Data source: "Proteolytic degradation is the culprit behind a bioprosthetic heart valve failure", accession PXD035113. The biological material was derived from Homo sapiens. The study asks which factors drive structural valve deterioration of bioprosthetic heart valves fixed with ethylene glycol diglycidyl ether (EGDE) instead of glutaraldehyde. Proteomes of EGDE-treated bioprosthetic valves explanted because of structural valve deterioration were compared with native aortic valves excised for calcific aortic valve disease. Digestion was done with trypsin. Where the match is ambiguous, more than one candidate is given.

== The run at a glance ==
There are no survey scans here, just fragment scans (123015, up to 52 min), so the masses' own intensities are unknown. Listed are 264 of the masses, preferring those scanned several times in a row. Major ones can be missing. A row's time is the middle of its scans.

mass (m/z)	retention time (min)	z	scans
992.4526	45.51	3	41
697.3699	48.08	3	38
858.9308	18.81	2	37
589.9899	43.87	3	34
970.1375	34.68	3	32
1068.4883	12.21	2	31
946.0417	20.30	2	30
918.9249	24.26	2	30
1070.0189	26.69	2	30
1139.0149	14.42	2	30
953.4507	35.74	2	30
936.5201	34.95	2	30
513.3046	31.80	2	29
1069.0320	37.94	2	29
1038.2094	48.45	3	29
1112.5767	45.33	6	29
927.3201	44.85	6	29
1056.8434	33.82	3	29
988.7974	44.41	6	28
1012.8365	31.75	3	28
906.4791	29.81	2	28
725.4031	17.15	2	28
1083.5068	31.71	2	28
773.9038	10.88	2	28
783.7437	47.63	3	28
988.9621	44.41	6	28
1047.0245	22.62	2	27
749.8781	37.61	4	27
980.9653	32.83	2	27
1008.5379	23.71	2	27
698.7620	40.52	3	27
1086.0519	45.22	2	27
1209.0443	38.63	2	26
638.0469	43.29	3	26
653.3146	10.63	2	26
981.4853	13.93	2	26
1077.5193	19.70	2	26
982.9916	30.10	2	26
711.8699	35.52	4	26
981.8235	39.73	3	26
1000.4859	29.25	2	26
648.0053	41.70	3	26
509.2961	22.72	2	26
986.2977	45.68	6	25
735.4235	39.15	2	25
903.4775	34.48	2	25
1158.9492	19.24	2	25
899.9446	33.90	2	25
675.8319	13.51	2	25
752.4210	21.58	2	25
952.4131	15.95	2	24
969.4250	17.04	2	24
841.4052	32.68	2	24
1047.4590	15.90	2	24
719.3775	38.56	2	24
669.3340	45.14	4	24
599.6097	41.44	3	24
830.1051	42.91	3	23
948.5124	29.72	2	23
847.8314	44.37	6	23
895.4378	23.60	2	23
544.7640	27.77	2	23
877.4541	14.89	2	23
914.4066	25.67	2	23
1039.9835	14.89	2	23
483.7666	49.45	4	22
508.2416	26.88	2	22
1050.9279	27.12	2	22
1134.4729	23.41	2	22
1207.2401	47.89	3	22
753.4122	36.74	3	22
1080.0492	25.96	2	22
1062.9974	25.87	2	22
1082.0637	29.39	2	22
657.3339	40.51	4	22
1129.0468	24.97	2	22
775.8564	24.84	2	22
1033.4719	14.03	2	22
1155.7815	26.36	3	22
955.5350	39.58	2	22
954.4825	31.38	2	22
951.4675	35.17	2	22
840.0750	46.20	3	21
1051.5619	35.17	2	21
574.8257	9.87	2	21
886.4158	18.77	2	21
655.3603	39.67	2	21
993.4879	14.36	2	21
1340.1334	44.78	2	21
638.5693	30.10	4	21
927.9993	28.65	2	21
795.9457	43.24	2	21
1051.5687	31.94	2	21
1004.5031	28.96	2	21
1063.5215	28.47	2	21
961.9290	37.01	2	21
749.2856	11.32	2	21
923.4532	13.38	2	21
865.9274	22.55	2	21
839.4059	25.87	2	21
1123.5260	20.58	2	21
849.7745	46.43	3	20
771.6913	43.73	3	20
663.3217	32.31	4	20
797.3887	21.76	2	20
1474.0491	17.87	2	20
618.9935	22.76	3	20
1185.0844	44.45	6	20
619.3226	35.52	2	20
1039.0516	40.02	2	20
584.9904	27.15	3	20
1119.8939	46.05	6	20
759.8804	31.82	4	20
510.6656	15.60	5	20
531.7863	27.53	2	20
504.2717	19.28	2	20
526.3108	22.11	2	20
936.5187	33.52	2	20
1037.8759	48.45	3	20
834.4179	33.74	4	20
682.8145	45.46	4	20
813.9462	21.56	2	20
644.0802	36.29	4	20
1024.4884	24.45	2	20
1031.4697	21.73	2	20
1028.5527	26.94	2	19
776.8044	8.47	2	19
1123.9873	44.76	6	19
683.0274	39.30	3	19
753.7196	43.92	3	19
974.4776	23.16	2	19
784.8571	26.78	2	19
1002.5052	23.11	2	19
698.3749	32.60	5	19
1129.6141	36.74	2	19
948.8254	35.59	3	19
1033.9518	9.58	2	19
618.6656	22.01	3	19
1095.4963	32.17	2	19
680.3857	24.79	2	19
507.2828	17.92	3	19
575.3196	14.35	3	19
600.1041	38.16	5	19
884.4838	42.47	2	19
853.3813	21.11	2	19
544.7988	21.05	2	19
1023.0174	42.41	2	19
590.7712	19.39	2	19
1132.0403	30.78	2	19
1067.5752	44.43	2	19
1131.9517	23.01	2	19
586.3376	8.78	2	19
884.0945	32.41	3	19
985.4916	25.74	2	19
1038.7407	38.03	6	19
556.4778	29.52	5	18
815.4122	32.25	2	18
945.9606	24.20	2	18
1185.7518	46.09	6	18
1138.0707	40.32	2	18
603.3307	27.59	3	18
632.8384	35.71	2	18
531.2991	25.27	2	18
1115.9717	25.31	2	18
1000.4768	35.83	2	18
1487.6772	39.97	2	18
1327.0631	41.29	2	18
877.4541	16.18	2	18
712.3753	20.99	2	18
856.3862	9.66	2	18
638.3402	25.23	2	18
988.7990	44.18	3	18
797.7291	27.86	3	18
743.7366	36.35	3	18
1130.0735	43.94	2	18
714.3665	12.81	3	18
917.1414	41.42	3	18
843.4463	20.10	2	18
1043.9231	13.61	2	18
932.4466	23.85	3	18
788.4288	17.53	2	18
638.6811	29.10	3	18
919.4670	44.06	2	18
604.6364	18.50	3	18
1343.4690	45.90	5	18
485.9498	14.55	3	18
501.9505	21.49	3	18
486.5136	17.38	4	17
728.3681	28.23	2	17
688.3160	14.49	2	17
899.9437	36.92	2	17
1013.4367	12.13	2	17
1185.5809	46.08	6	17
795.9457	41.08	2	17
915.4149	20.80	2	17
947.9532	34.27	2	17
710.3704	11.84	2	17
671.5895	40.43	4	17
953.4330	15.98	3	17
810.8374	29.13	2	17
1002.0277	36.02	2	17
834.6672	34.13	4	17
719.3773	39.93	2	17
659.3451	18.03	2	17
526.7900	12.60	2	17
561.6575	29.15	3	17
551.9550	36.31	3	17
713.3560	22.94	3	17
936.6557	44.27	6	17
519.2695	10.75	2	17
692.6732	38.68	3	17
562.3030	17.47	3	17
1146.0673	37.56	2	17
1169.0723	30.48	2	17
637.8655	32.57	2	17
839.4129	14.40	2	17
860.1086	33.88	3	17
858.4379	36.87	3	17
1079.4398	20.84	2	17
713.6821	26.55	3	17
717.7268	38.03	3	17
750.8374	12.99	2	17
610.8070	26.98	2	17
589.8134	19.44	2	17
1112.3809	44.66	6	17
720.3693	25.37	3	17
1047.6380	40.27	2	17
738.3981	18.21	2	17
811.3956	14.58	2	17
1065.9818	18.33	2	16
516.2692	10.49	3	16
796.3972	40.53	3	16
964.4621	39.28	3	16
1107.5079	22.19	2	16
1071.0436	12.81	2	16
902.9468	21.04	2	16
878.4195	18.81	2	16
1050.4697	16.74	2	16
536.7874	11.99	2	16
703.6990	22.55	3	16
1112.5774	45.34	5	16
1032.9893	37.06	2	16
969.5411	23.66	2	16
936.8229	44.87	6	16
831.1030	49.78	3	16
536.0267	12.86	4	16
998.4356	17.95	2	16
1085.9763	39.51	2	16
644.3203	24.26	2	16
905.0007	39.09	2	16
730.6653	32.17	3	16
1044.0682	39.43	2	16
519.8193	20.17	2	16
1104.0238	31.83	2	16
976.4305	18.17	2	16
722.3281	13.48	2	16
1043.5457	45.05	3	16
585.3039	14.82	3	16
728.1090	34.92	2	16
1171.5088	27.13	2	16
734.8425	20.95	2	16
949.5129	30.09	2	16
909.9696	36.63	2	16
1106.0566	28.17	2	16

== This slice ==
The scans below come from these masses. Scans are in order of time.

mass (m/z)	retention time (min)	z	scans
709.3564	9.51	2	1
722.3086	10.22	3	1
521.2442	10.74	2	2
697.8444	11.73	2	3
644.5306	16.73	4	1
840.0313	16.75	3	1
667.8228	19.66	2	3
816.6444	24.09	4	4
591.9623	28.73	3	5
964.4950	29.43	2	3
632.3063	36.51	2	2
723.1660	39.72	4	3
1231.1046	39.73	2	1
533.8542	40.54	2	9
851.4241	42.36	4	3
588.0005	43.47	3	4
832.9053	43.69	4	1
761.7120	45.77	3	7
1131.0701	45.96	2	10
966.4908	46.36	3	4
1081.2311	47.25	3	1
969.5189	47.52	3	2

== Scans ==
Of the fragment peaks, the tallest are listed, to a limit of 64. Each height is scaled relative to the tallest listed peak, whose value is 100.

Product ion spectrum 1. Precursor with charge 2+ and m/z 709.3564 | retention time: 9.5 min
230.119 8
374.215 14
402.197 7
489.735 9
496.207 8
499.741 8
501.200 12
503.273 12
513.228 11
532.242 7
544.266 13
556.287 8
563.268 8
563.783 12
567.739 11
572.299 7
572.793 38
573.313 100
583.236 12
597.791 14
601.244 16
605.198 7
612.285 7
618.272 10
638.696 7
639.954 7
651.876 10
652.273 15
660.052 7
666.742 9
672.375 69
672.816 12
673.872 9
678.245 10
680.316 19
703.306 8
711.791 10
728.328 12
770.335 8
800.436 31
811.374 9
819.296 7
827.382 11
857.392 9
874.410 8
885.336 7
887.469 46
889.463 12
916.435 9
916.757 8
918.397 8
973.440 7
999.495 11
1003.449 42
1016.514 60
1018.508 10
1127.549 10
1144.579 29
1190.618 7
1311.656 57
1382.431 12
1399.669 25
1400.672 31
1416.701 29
Peak annotations: 374.215 (y3), 402.197 (b4), 513.228 (b5-H2O), 556.287 (y5-NH3), 563.783 (y10-H2O^2), 572.793 (y10^2), 573.313 (y5), 601.244 (b6-NH3), 618.272 (b6), 672.375 (y6), 728.328 (b7-H2O), 800.436 (y7), 827.382 (b8-H2O), 887.469 (y8), 916.435 (b9), 999.495 (y9-NH3), 1016.514 (y9), 1127.549 (y10-NH3), 1144.579 (y10)
Best hit: SSVQESQVAQQAR (99%)

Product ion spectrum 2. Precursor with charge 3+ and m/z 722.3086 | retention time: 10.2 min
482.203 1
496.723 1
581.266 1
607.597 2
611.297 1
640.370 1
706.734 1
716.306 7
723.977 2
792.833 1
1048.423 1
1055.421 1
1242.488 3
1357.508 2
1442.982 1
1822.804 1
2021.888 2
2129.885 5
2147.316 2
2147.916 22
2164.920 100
Peak annotations: 482.203 (b4), 581.266 (b5), 607.597 (y15^3), 716.306 (precursor-H2O^3), 792.833 (y13^2), 1242.488 (y10), 1357.508 (y11)
Best hit: EQSHVVQDC[Carbamidomethyl]YHGDGQSYR (60%)

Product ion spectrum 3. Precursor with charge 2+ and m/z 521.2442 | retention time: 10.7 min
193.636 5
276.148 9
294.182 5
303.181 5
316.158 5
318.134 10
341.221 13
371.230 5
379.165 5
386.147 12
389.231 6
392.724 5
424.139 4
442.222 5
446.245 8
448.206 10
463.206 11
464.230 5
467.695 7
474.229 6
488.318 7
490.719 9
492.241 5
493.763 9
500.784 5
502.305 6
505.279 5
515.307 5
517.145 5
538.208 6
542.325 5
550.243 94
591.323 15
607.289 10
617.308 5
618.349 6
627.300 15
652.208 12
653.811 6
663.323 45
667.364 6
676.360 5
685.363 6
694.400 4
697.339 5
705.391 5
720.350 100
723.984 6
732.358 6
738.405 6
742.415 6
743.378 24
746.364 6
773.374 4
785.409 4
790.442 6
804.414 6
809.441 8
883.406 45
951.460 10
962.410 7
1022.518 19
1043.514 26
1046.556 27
Peak annotations: 303.181 (y2), 379.165 (b4), 463.206 (y3), 474.229 (b5-H2O), 492.241 (b5), 550.243 (y4), 663.323 (y5), 720.350 (y6), 883.406 (y7)
Best hit: GTYGLSC[Carbamidomethyl]QR (99%)

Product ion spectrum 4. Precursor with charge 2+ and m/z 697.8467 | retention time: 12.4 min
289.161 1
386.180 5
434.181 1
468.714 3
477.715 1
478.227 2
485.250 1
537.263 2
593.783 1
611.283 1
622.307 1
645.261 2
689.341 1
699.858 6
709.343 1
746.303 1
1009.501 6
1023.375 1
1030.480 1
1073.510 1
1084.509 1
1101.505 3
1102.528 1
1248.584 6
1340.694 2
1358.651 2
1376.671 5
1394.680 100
Peak annotations: 386.180 (b3), 468.714 (b9-H2O^2), 477.715 (b9^2), 485.250 (b4), 622.307 (b5), 689.341 (precursor-NH3^2), 709.343 (b6), 1009.501 (y9), 1073.510 (a10), 1101.505 (b10), 1248.584 (b11), 1394.680 (precursor)
Best hit: NRN[Deamidated]VHSGSTFFK (85%); N[Deamidated]RNVHSGSTFFK (10%)

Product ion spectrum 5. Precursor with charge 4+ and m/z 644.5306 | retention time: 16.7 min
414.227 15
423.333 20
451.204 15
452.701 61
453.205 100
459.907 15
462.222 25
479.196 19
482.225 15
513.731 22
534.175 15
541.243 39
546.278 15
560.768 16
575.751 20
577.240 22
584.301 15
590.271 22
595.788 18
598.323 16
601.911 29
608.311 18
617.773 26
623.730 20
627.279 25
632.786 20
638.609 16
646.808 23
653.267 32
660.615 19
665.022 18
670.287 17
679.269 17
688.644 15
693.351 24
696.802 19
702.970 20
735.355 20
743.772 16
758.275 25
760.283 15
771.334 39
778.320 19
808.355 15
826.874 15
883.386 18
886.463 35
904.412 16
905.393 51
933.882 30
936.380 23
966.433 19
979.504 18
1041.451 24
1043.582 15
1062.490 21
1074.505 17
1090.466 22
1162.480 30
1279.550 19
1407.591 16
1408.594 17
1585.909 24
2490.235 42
Peak annotations: 452.701 (y7^2), 541.243 (y4), 653.267 (b5), 670.287 (y5), 904.412 (y7), 1090.466 (y9)
Best hit: [Carbamidomethyl]-TYETTLEKC[Carbamidomethyl]C[Carbamidomethyl]AAADPHEC[Carbamidomethyl]YAK (15%); TYETTLEK[Carbamidomethyl]C[Carbamidomethyl]C[Carbamidomethyl]AAADPHEC[Carbamidomethyl]YAK (15%); TYETTLE[Carbamidomethyl]KC[Carbamidomethyl]C[Carbamidomethyl]AAADPHEC[Carbamidomethyl]YAK (5%)

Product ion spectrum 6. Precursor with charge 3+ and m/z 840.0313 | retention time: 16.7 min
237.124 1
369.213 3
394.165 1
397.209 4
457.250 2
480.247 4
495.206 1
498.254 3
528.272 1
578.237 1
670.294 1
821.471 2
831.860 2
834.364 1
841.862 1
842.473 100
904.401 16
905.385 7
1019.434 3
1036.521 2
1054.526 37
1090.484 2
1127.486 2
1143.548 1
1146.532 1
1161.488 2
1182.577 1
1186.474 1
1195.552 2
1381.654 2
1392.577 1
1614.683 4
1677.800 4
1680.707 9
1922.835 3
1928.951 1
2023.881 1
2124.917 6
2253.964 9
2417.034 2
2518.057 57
Peak annotations: 237.124 (a2), 394.165 (b3), 495.206 (b4), 578.237 (b5-H2O), 670.294 (y5), 831.860 (y14-H2O^2), 834.364 (precursor-NH3^3), 904.401 (y7), 905.385 (y15^2), 1019.434 (y8), 1090.484 (y9), 1127.486 (y19^2), 1161.488 (y10), 1186.474 (b20^2), 1392.577 (y12), 1614.683 (b14), 1680.707 (y14), 1922.835 (y16), 2023.881 (y17), 2124.917 (y18), 2253.964 (y19), 2417.034 (y20)
Best hit: TYETTLEKC[Carbamidomethyl]C[Carbamidomethyl]AAADPHEC[Carbamidomethyl]YAK (99%)

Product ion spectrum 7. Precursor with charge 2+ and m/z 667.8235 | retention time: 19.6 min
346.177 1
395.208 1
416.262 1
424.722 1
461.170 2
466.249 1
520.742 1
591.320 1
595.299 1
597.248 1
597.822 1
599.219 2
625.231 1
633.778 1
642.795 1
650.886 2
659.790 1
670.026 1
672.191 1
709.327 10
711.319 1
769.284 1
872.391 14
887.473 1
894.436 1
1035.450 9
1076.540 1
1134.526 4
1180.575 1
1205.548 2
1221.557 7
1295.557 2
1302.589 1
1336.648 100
Peak annotations: 395.208 (y3), 466.249 (y4), 709.327 (y6), 872.391 (y7), 1035.450 (y8), 1134.526 (y9), 1221.557 (y10)
Best hit: ISVYYNEAYGR (99%)

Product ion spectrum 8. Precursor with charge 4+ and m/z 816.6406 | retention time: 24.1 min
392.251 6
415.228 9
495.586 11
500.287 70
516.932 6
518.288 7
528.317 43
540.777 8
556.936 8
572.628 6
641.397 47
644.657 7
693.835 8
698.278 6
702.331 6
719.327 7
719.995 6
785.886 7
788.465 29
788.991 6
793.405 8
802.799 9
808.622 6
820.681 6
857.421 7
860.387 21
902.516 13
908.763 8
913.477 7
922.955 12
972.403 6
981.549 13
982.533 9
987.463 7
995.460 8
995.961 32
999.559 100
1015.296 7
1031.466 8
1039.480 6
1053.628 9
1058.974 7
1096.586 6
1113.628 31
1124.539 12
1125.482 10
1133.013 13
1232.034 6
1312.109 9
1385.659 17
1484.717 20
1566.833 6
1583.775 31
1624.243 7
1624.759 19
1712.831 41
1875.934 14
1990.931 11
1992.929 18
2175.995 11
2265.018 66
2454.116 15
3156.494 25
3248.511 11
Peak annotations: 415.228 (y4), 500.287 (y9^2), 528.317 (y5), 641.397 (y6), 788.465 (y7), 902.516 (y8), 982.533 (y9-NH3), 987.463 (b16-NH3^2), 995.460 (y17-H2O^2), 995.961 (b16^2), 999.559 (y9), 1096.586 (y10-NH3), 1124.539 (b9-H2O), 1133.013 (b18^2), 1385.659 (b11), 1484.717 (b12), 1583.775 (b13), 1712.831 (b14), 1990.931 (b16), 2265.018 (b18)
Best hit: EIRKEEYGHNEVVEYDC[Carbamidomethyl]NPNFIINGPK (90%)

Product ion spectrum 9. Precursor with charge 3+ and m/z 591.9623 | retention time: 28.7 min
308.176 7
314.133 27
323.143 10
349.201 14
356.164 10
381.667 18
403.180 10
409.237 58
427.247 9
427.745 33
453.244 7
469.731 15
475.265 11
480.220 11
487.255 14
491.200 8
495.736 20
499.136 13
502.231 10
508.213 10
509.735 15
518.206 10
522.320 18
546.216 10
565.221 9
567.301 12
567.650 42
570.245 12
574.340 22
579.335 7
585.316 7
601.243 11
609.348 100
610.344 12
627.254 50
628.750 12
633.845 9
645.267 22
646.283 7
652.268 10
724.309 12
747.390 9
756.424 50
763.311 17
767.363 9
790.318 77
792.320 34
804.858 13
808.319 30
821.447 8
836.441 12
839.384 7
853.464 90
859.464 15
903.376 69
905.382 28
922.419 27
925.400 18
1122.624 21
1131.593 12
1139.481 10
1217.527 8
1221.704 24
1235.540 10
Peak annotations: 314.133 (b5-H2O^2), 323.143 (b5^2), 409.237 (y3), 427.247 (y7^2), 475.265 (y8-NH3^2), 508.213 (b4), 509.735 (b8^2), 522.320 (y4), 609.348 (y5), 627.254 (b5-H2O), 633.845 (y10^2), 645.267 (b5), 756.424 (y6), 790.318 (b6-H2O), 808.319 (b6), 836.441 (y7-NH3), 853.464 (y7), 1235.540 (b10-NH3)
Best hit: QDTYHYLPFSLPHR (99%)

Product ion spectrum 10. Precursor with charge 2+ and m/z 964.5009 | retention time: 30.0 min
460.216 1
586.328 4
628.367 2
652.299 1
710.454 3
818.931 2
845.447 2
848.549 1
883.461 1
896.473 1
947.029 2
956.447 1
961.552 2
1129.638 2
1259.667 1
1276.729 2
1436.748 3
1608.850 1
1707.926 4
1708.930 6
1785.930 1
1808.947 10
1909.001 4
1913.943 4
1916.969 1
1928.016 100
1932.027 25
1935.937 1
Peak annotations: 652.299 (y6), 710.454 (b6), 818.931 (b14^2), 845.447 (b15-H2O^2), 896.473 (b16-NH3^2), 961.552 (b8), 1129.638 (b10), 1259.667 (b11-NH3), 1276.729 (b11), 1436.748 (b12), 1707.926 (b15), 1708.930 (b15 isotope), 1808.947 (b16), 1928.016 (precursor)
Best hit: VRVELLHNPAFC[Carbamidomethyl]SLATT (90%)

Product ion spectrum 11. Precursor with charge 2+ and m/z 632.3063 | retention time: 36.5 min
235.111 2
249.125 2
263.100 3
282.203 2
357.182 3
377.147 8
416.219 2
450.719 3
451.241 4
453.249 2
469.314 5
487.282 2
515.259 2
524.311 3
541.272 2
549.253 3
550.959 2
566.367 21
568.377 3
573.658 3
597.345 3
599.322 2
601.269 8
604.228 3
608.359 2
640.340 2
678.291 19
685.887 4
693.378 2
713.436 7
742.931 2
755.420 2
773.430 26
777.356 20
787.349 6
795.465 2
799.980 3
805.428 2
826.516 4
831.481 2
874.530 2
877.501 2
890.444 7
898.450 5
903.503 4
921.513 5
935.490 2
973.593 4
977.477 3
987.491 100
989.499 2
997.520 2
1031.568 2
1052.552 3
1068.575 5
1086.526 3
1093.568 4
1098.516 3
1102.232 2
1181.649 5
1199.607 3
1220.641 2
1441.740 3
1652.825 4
Peak annotations: 249.125 (a2), 549.253 (y4), 678.291 (y5), 777.356 (y6), 890.444 (y7), 987.491 (y8), 1098.516 (y9-H2O)
Best hit: FEPLVEDMQR (99%)

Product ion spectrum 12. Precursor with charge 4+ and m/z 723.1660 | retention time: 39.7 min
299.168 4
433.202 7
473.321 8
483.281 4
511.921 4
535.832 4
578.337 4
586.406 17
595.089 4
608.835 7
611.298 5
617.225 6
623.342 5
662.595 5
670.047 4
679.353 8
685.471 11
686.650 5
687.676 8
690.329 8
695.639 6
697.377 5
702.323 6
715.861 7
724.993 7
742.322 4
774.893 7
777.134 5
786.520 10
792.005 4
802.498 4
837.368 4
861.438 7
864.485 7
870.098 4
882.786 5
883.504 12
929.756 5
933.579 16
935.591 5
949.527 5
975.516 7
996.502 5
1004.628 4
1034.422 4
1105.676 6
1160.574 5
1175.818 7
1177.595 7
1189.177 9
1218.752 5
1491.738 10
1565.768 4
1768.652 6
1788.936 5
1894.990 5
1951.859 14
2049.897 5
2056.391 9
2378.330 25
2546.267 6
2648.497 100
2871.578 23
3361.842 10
Peak annotations: 299.168 (b3), 473.321 (y4), 586.406 (y5), 685.471 (y6), 786.520 (y7), 864.485 (y23^3), 883.504 (y24^3), 933.579 (y8), 1004.628 (y9), 1105.676 (y10), 1189.177 (y21^2), 1218.752 (y11), 2648.497 (y24)
Best hit: LQGTLPVEARENSLYLTAFTVIGIRK (90%)

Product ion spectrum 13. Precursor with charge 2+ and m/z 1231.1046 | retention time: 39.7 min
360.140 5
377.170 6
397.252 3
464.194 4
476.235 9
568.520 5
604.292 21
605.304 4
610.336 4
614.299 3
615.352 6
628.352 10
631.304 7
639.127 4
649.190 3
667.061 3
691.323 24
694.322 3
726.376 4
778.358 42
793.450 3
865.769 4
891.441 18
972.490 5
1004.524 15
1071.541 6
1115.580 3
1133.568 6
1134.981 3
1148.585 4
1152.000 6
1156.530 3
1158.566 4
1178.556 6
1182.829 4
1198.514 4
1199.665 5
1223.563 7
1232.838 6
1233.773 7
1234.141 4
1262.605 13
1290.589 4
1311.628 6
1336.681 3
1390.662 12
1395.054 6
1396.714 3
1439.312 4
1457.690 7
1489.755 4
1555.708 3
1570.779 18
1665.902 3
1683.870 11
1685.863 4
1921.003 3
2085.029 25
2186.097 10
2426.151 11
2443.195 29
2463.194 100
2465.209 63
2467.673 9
Peak annotations: 360.140 (y3-NH3), 377.170 (y3), 476.235 (y4), 604.292 (y5), 610.336 (b5-H2O), 628.352 (b5), 691.323 (y6), 778.358 (y7), 891.441 (y8), 972.490 (b8), 1004.524 (y9), 1071.541 (b9), 1115.580 (y10-H2O), 1133.568 (y10), 1262.605 (y11), 1311.628 (b11-NH3), 1390.662 (y12), 1457.690 (b12), 1489.755 (y13), 1570.779 (b13), 1683.870 (b14), 2085.029 (b18), 2186.097 (b19)
Best hit: WVQTLSEQVQEELLSSQVTQE (99%)

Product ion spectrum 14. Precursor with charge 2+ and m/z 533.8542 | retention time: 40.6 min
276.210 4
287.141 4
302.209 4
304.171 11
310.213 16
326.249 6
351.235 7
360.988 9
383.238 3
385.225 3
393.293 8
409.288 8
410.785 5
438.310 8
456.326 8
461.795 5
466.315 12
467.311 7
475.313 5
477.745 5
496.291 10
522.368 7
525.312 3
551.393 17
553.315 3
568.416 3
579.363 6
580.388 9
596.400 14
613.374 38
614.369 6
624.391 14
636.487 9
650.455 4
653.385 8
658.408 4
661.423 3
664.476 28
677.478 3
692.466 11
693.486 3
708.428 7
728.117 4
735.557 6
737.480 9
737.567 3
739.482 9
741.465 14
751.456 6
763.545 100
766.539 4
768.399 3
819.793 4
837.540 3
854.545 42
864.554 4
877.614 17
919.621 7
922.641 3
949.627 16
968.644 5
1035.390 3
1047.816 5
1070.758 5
Peak annotations: 304.171 (y2), 310.213 (internal PLV), 326.249 (b3), 385.225 (y3-H2O), 438.310 (internal KPLV), 466.315 (b8-H2O^2), 475.313 (b8^2), 496.291 (internal PLVW), 551.393 (b5), 613.374 (y5), 664.476 (b6), 741.465 (y6), 763.545 (b7), 837.540 (y7-NH3), 854.545 (y7), 949.627 (b8)
Best hit: VIIKPLVWV (99%)

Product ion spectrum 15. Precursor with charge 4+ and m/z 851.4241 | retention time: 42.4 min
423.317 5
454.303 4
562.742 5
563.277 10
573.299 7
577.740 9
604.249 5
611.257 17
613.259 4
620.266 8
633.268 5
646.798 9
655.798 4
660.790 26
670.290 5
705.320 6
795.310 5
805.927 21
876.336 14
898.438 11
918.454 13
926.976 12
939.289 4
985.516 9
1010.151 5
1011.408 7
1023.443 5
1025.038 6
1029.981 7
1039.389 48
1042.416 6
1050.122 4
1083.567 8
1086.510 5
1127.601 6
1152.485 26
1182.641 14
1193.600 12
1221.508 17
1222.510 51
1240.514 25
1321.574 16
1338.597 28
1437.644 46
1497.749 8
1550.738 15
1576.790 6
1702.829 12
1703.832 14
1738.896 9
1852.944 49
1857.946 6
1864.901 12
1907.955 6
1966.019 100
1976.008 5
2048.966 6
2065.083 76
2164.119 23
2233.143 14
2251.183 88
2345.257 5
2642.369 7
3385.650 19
Peak annotations: 563.277 (y9^2), 573.299 (y5), 611.257 (b10-H2O^2), 620.266 (b10^2), 660.790 (b11-H2O^2), 805.927 (y13^2), 876.336 (b7), 918.454 (y15-NH3^2), 926.976 (y15^2), 1011.408 (a8), 1039.389 (b8), 1152.485 (b9), 1182.641 (y20^2), 1221.508 (b10-H2O), 1222.510 (b10-NH3), 1321.574 (b11-NH3), 1338.597 (b11), 1437.644 (b12), 1497.749 (y12), 1550.738 (b13), 1738.896 (y14), 1852.944 (y15), 1966.019 (y16), 2065.083 (y17), 2164.119 (y18), 2233.143 (y19-H2O), 2251.183 (y19), 2642.369 (y22)
Best hit: RM[Oxidation]PC[Carbamidomethyl]AEDYLSVVLNQLC[Carbamidomethyl]VLH[Carbamidomethyl]EKTPVSDR (15%); RM[Oxidation]PC[Carbamidomethyl]AEDYLSVVLNQLC[Carbamidomethyl]VLHEK[Carbamidomethyl]TPVSDR (10%); RM[Oxidation]PC[Carbamidomethyl]AEDYLSVVLNQLC[Carbamidomethyl]VLHE[Carbamidomethyl]KTPVSDR (5%)

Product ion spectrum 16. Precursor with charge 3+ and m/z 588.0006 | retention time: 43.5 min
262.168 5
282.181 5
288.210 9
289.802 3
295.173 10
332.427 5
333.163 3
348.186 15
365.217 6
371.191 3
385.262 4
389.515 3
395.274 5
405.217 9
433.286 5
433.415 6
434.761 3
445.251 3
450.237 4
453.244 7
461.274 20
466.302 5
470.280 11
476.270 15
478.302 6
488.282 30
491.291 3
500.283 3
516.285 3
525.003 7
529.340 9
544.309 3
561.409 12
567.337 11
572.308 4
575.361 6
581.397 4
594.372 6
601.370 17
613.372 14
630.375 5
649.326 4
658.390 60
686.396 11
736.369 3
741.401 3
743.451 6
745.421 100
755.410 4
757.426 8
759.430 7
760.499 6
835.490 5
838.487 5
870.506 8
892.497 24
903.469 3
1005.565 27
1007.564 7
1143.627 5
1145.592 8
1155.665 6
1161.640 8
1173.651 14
Peak annotations: 282.181 (internal PAL), 348.186 (b3), 371.191 (internal GLAE), 405.217 (internal YLQ), 461.274 (b4), 470.280 (y4-H2O), 488.282 (y4), 516.285 (internal PALFS), 572.308 (b5-NH3), 601.370 (y5), 658.390 (y6), 686.396 (b6), 745.421 (y7), 757.426 (b7), 870.506 (b8), 892.497 (y8), 1005.565 (y9), 1143.627 (b11-H2O), 1155.665 (y11-H2O), 1161.640 (b11), 1173.651 (y11)
Best hit: LAYLQPALFSGLAELR (99%)

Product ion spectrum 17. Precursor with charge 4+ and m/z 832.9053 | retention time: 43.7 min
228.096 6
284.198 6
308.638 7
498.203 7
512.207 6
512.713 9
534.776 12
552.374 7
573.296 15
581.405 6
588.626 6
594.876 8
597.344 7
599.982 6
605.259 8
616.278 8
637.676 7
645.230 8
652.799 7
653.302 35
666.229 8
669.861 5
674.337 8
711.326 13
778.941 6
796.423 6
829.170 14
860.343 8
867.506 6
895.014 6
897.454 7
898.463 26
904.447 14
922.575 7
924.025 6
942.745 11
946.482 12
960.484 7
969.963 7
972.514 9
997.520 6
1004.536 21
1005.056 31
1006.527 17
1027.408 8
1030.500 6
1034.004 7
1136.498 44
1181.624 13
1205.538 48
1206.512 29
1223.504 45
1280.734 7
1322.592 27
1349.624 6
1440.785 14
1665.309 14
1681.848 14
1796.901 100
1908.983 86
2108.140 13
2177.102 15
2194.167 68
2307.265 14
Peak annotations: no assignments
Best hit: none found

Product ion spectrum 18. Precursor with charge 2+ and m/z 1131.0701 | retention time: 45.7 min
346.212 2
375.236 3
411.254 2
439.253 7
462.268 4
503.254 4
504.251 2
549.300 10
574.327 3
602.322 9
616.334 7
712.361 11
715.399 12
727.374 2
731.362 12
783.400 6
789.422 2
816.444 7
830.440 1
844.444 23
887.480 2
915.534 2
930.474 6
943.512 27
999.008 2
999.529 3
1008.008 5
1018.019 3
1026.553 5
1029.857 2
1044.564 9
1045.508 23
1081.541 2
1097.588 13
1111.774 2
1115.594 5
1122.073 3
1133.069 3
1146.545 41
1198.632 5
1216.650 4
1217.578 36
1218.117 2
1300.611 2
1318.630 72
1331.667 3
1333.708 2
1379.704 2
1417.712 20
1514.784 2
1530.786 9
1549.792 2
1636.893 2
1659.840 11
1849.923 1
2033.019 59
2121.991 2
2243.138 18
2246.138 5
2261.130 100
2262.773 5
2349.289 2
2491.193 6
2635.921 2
Peak annotations: 375.236 (y3), 439.253 (b4), 462.268 (y4), 503.254 (internal EPLY), 549.300 (y5), 574.327 (a5), 602.322 (b5), 616.334 (internal PLYEL), 712.361 (y6), 715.399 (internal PLYELV), 731.362 (b6), 783.400 (y7), 844.444 (b7), 930.474 (y8), 943.512 (b8), 1008.008 (y18-H2O^2), 1026.553 (b9-H2O), 1044.564 (b9), 1045.508 (y9), 1081.541 (y19^2), 1097.588 (b10-H2O), 1115.594 (b10), 1122.073 (precursor-H2O^2), 1146.545 (y10), 1198.632 (b11-H2O), 1216.650 (b11), 1217.578 (y11), 1300.611 (y12-H2O), 1318.630 (y12), 1331.667 (b12), 1417.712 (y13), 1530.786 (y14), 1549.792 (b14), 1659.840 (y15), 2033.019 (y18), 2261.130 (precursor)
Best hit: VEPLYELVTATDFAYSSTVR (99%)

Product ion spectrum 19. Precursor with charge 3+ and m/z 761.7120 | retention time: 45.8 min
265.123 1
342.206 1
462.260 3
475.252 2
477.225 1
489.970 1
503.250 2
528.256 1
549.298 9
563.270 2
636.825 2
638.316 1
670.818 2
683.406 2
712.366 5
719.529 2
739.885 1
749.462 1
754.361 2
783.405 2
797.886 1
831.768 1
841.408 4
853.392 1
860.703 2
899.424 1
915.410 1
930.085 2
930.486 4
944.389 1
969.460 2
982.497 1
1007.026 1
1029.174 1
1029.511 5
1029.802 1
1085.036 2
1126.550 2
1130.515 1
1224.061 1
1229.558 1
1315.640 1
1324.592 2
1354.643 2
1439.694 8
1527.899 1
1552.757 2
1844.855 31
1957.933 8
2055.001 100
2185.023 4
Compared with scan 18, the neutral mass is about 21.99 Da heavier. The peaks in common include scan 18's y4, y5, y6, y7 and y8. Shifted by that mass: that scan's y13 to 1439.694, y14 to 1552.757, y18 to 2055.001.
Peak annotations: 462.260 (y4), 503.250 (internal EPLY), 549.298 (y5), 670.818 (y12^2), 712.366 (y6), 783.405 (y7), 841.408 (y15^2), 930.486 (y8), 1439.694 (y13), 1552.757 (y14), 1844.855 (y16), 1957.933 (y17), 2055.001 (y18)
Best hit: VEPLYELVTATDFAYSSTVR with a sodium ion in place of a proton (+21.982 Da) (unlocalised) (90%)

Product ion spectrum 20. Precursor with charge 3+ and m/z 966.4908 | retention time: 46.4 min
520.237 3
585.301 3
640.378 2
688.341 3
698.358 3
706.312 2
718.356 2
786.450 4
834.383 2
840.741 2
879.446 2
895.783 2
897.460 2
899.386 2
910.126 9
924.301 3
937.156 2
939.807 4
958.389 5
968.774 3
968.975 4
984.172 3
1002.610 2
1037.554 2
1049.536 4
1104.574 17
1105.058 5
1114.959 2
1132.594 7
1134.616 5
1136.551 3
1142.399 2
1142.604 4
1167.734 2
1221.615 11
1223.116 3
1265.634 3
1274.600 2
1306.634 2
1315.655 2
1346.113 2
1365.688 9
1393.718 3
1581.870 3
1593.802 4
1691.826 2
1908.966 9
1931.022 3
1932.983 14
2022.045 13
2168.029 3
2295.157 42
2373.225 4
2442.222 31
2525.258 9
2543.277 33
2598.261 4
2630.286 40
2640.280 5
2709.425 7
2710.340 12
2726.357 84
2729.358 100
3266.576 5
Peak annotations: 585.301 (b6-H2O), 688.341 (y12-H2O^2), 879.446 (y7), 897.460 (y16^2), 1104.574 (y19^2), 1221.615 (y21^2), 1306.634 (y23-H2O^2), 1315.655 (y23^2), 1393.718 (y12), 1593.802 (y14), 1908.966 (y17), 2022.045 (y18), 2295.157 (y20), 2442.222 (y21), 2525.258 (y22-H2O), 2543.277 (y22), 2630.286 (y23), 2710.340 (y24-NH3)
Best hit: AVPSTFSWLDTVTVTQDGLSMMINRK (90%)

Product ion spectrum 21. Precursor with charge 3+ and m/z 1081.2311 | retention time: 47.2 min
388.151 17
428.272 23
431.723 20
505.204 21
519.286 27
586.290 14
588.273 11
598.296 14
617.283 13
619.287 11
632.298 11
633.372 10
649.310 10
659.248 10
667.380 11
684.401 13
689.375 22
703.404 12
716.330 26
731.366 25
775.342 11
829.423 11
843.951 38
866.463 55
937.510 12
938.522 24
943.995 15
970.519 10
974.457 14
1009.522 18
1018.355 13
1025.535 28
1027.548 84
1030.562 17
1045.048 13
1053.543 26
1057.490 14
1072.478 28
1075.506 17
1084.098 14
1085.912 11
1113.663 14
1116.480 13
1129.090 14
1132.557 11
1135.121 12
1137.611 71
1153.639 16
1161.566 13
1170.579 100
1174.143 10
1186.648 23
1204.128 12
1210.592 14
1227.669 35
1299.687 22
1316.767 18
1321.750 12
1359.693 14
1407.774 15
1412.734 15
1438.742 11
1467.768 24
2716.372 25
Peak annotations: 505.204 (b4), 519.286 (y5), 703.404 (y7), 731.366 (b6), 866.463 (y8), 937.510 (y9), 970.519 (y19-NH3^2), 974.457 (b8), 1027.548 (y20^2), 1057.490 (b9-H2O), 1075.506 (b9), 1084.098 (y21^2), 1137.611 (y11), 1170.579 (b10-H2O), 1321.750 (y13)
Best hit: [Carbamidomethyl]-ADNFLLENTLPAQSTFTLAISAYALSLGDK (35%)

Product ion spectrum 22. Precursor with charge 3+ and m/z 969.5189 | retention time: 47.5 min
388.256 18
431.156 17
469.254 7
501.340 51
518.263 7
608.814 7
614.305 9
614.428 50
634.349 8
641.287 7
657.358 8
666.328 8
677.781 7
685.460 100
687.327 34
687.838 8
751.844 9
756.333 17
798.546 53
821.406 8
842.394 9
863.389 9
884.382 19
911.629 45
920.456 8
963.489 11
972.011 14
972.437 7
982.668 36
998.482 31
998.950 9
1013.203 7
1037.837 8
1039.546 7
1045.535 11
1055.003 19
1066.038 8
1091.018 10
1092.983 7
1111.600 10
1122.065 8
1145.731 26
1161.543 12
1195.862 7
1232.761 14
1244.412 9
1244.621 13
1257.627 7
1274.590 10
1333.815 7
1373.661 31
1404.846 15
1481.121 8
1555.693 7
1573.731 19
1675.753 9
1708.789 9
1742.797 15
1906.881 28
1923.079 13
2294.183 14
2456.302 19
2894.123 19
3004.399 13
Peak annotations: 388.256 (y3), 431.156 (b3), 501.340 (y4), 614.428 (y5), 685.460 (y6), 687.327 (b11^2), 751.844 (b12^2), 756.333 (b6), 798.546 (y7), 884.382 (b7), 911.629 (y8), 982.668 (y9), 1055.003 (b18^2), 1145.731 (y10), 1232.761 (y11), 1274.590 (b10), 1333.815 (y12), 1373.661 (b11), 1404.846 (y13), 1573.731 (b13), 1906.881 (b16-H2O)
Best hit: WEDPGK[Carbamyl]QLYNVEATSYALLALLQLK (85%)

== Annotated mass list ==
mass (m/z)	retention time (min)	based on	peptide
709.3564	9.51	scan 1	SSVQESQVAQQAR
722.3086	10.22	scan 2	EQSHVVQDC[Carbamidomethyl]YHGDGQSYR (uncertain)
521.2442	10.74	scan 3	GTYGLSC[Carbamidomethyl]QR
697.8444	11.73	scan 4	NRN[Deamidated]VHSGSTFFK (site uncertain)
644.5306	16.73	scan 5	[Carbamidomethyl]-TYETTLEKC[Carbamidomethyl]C[Carbamidomethyl]AAADPHEC[Carbamidomethyl]YAK (only a guess)
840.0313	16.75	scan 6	TYETTLEKC[Carbamidomethyl]C[Carbamidomethyl]AAADPHEC[Carbamidomethyl]YAK
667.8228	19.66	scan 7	ISVYYNEAYGR
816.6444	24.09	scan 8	EIRKEEYGHNEVVEYDC[Carbamidomethyl]NPNFIINGPK
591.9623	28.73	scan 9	QDTYHYLPFSLPHR
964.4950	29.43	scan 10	VRVELLHNPAFC[Carbamidomethyl]SLATT
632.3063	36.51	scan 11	FEPLVEDMQR
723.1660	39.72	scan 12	LQGTLPVEARENSLYLTAFTVIGIRK
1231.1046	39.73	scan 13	WVQTLSEQVQEELLSSQVTQE
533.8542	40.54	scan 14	VIIKPLVWV
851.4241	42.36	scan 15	RM[Oxidation]PC[Carbamidomethyl]AEDYLSVVLNQLC[Carbamidomethyl]VLH[Carbamidomethyl]EKTPVSDR (only a guess)
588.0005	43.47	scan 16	LAYLQPALFSGLAELR
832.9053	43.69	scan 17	unknown
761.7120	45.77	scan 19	VEPLYELVTATDFAYSSTVR plus a sodium ion in place of a proton (+21.982 Da), site not determined
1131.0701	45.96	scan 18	VEPLYELVTATDFAYSSTVR
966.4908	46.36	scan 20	AVPSTFSWLDTVTVTQDGLSMMINRK
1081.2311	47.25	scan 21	[Carbamidomethyl]-ADNFLLENTLPAQSTFTLAISAYALSLGDK (only a guess)
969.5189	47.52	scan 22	WEDPGK[Carbamyl]QLYNVEATSYALLALLQLK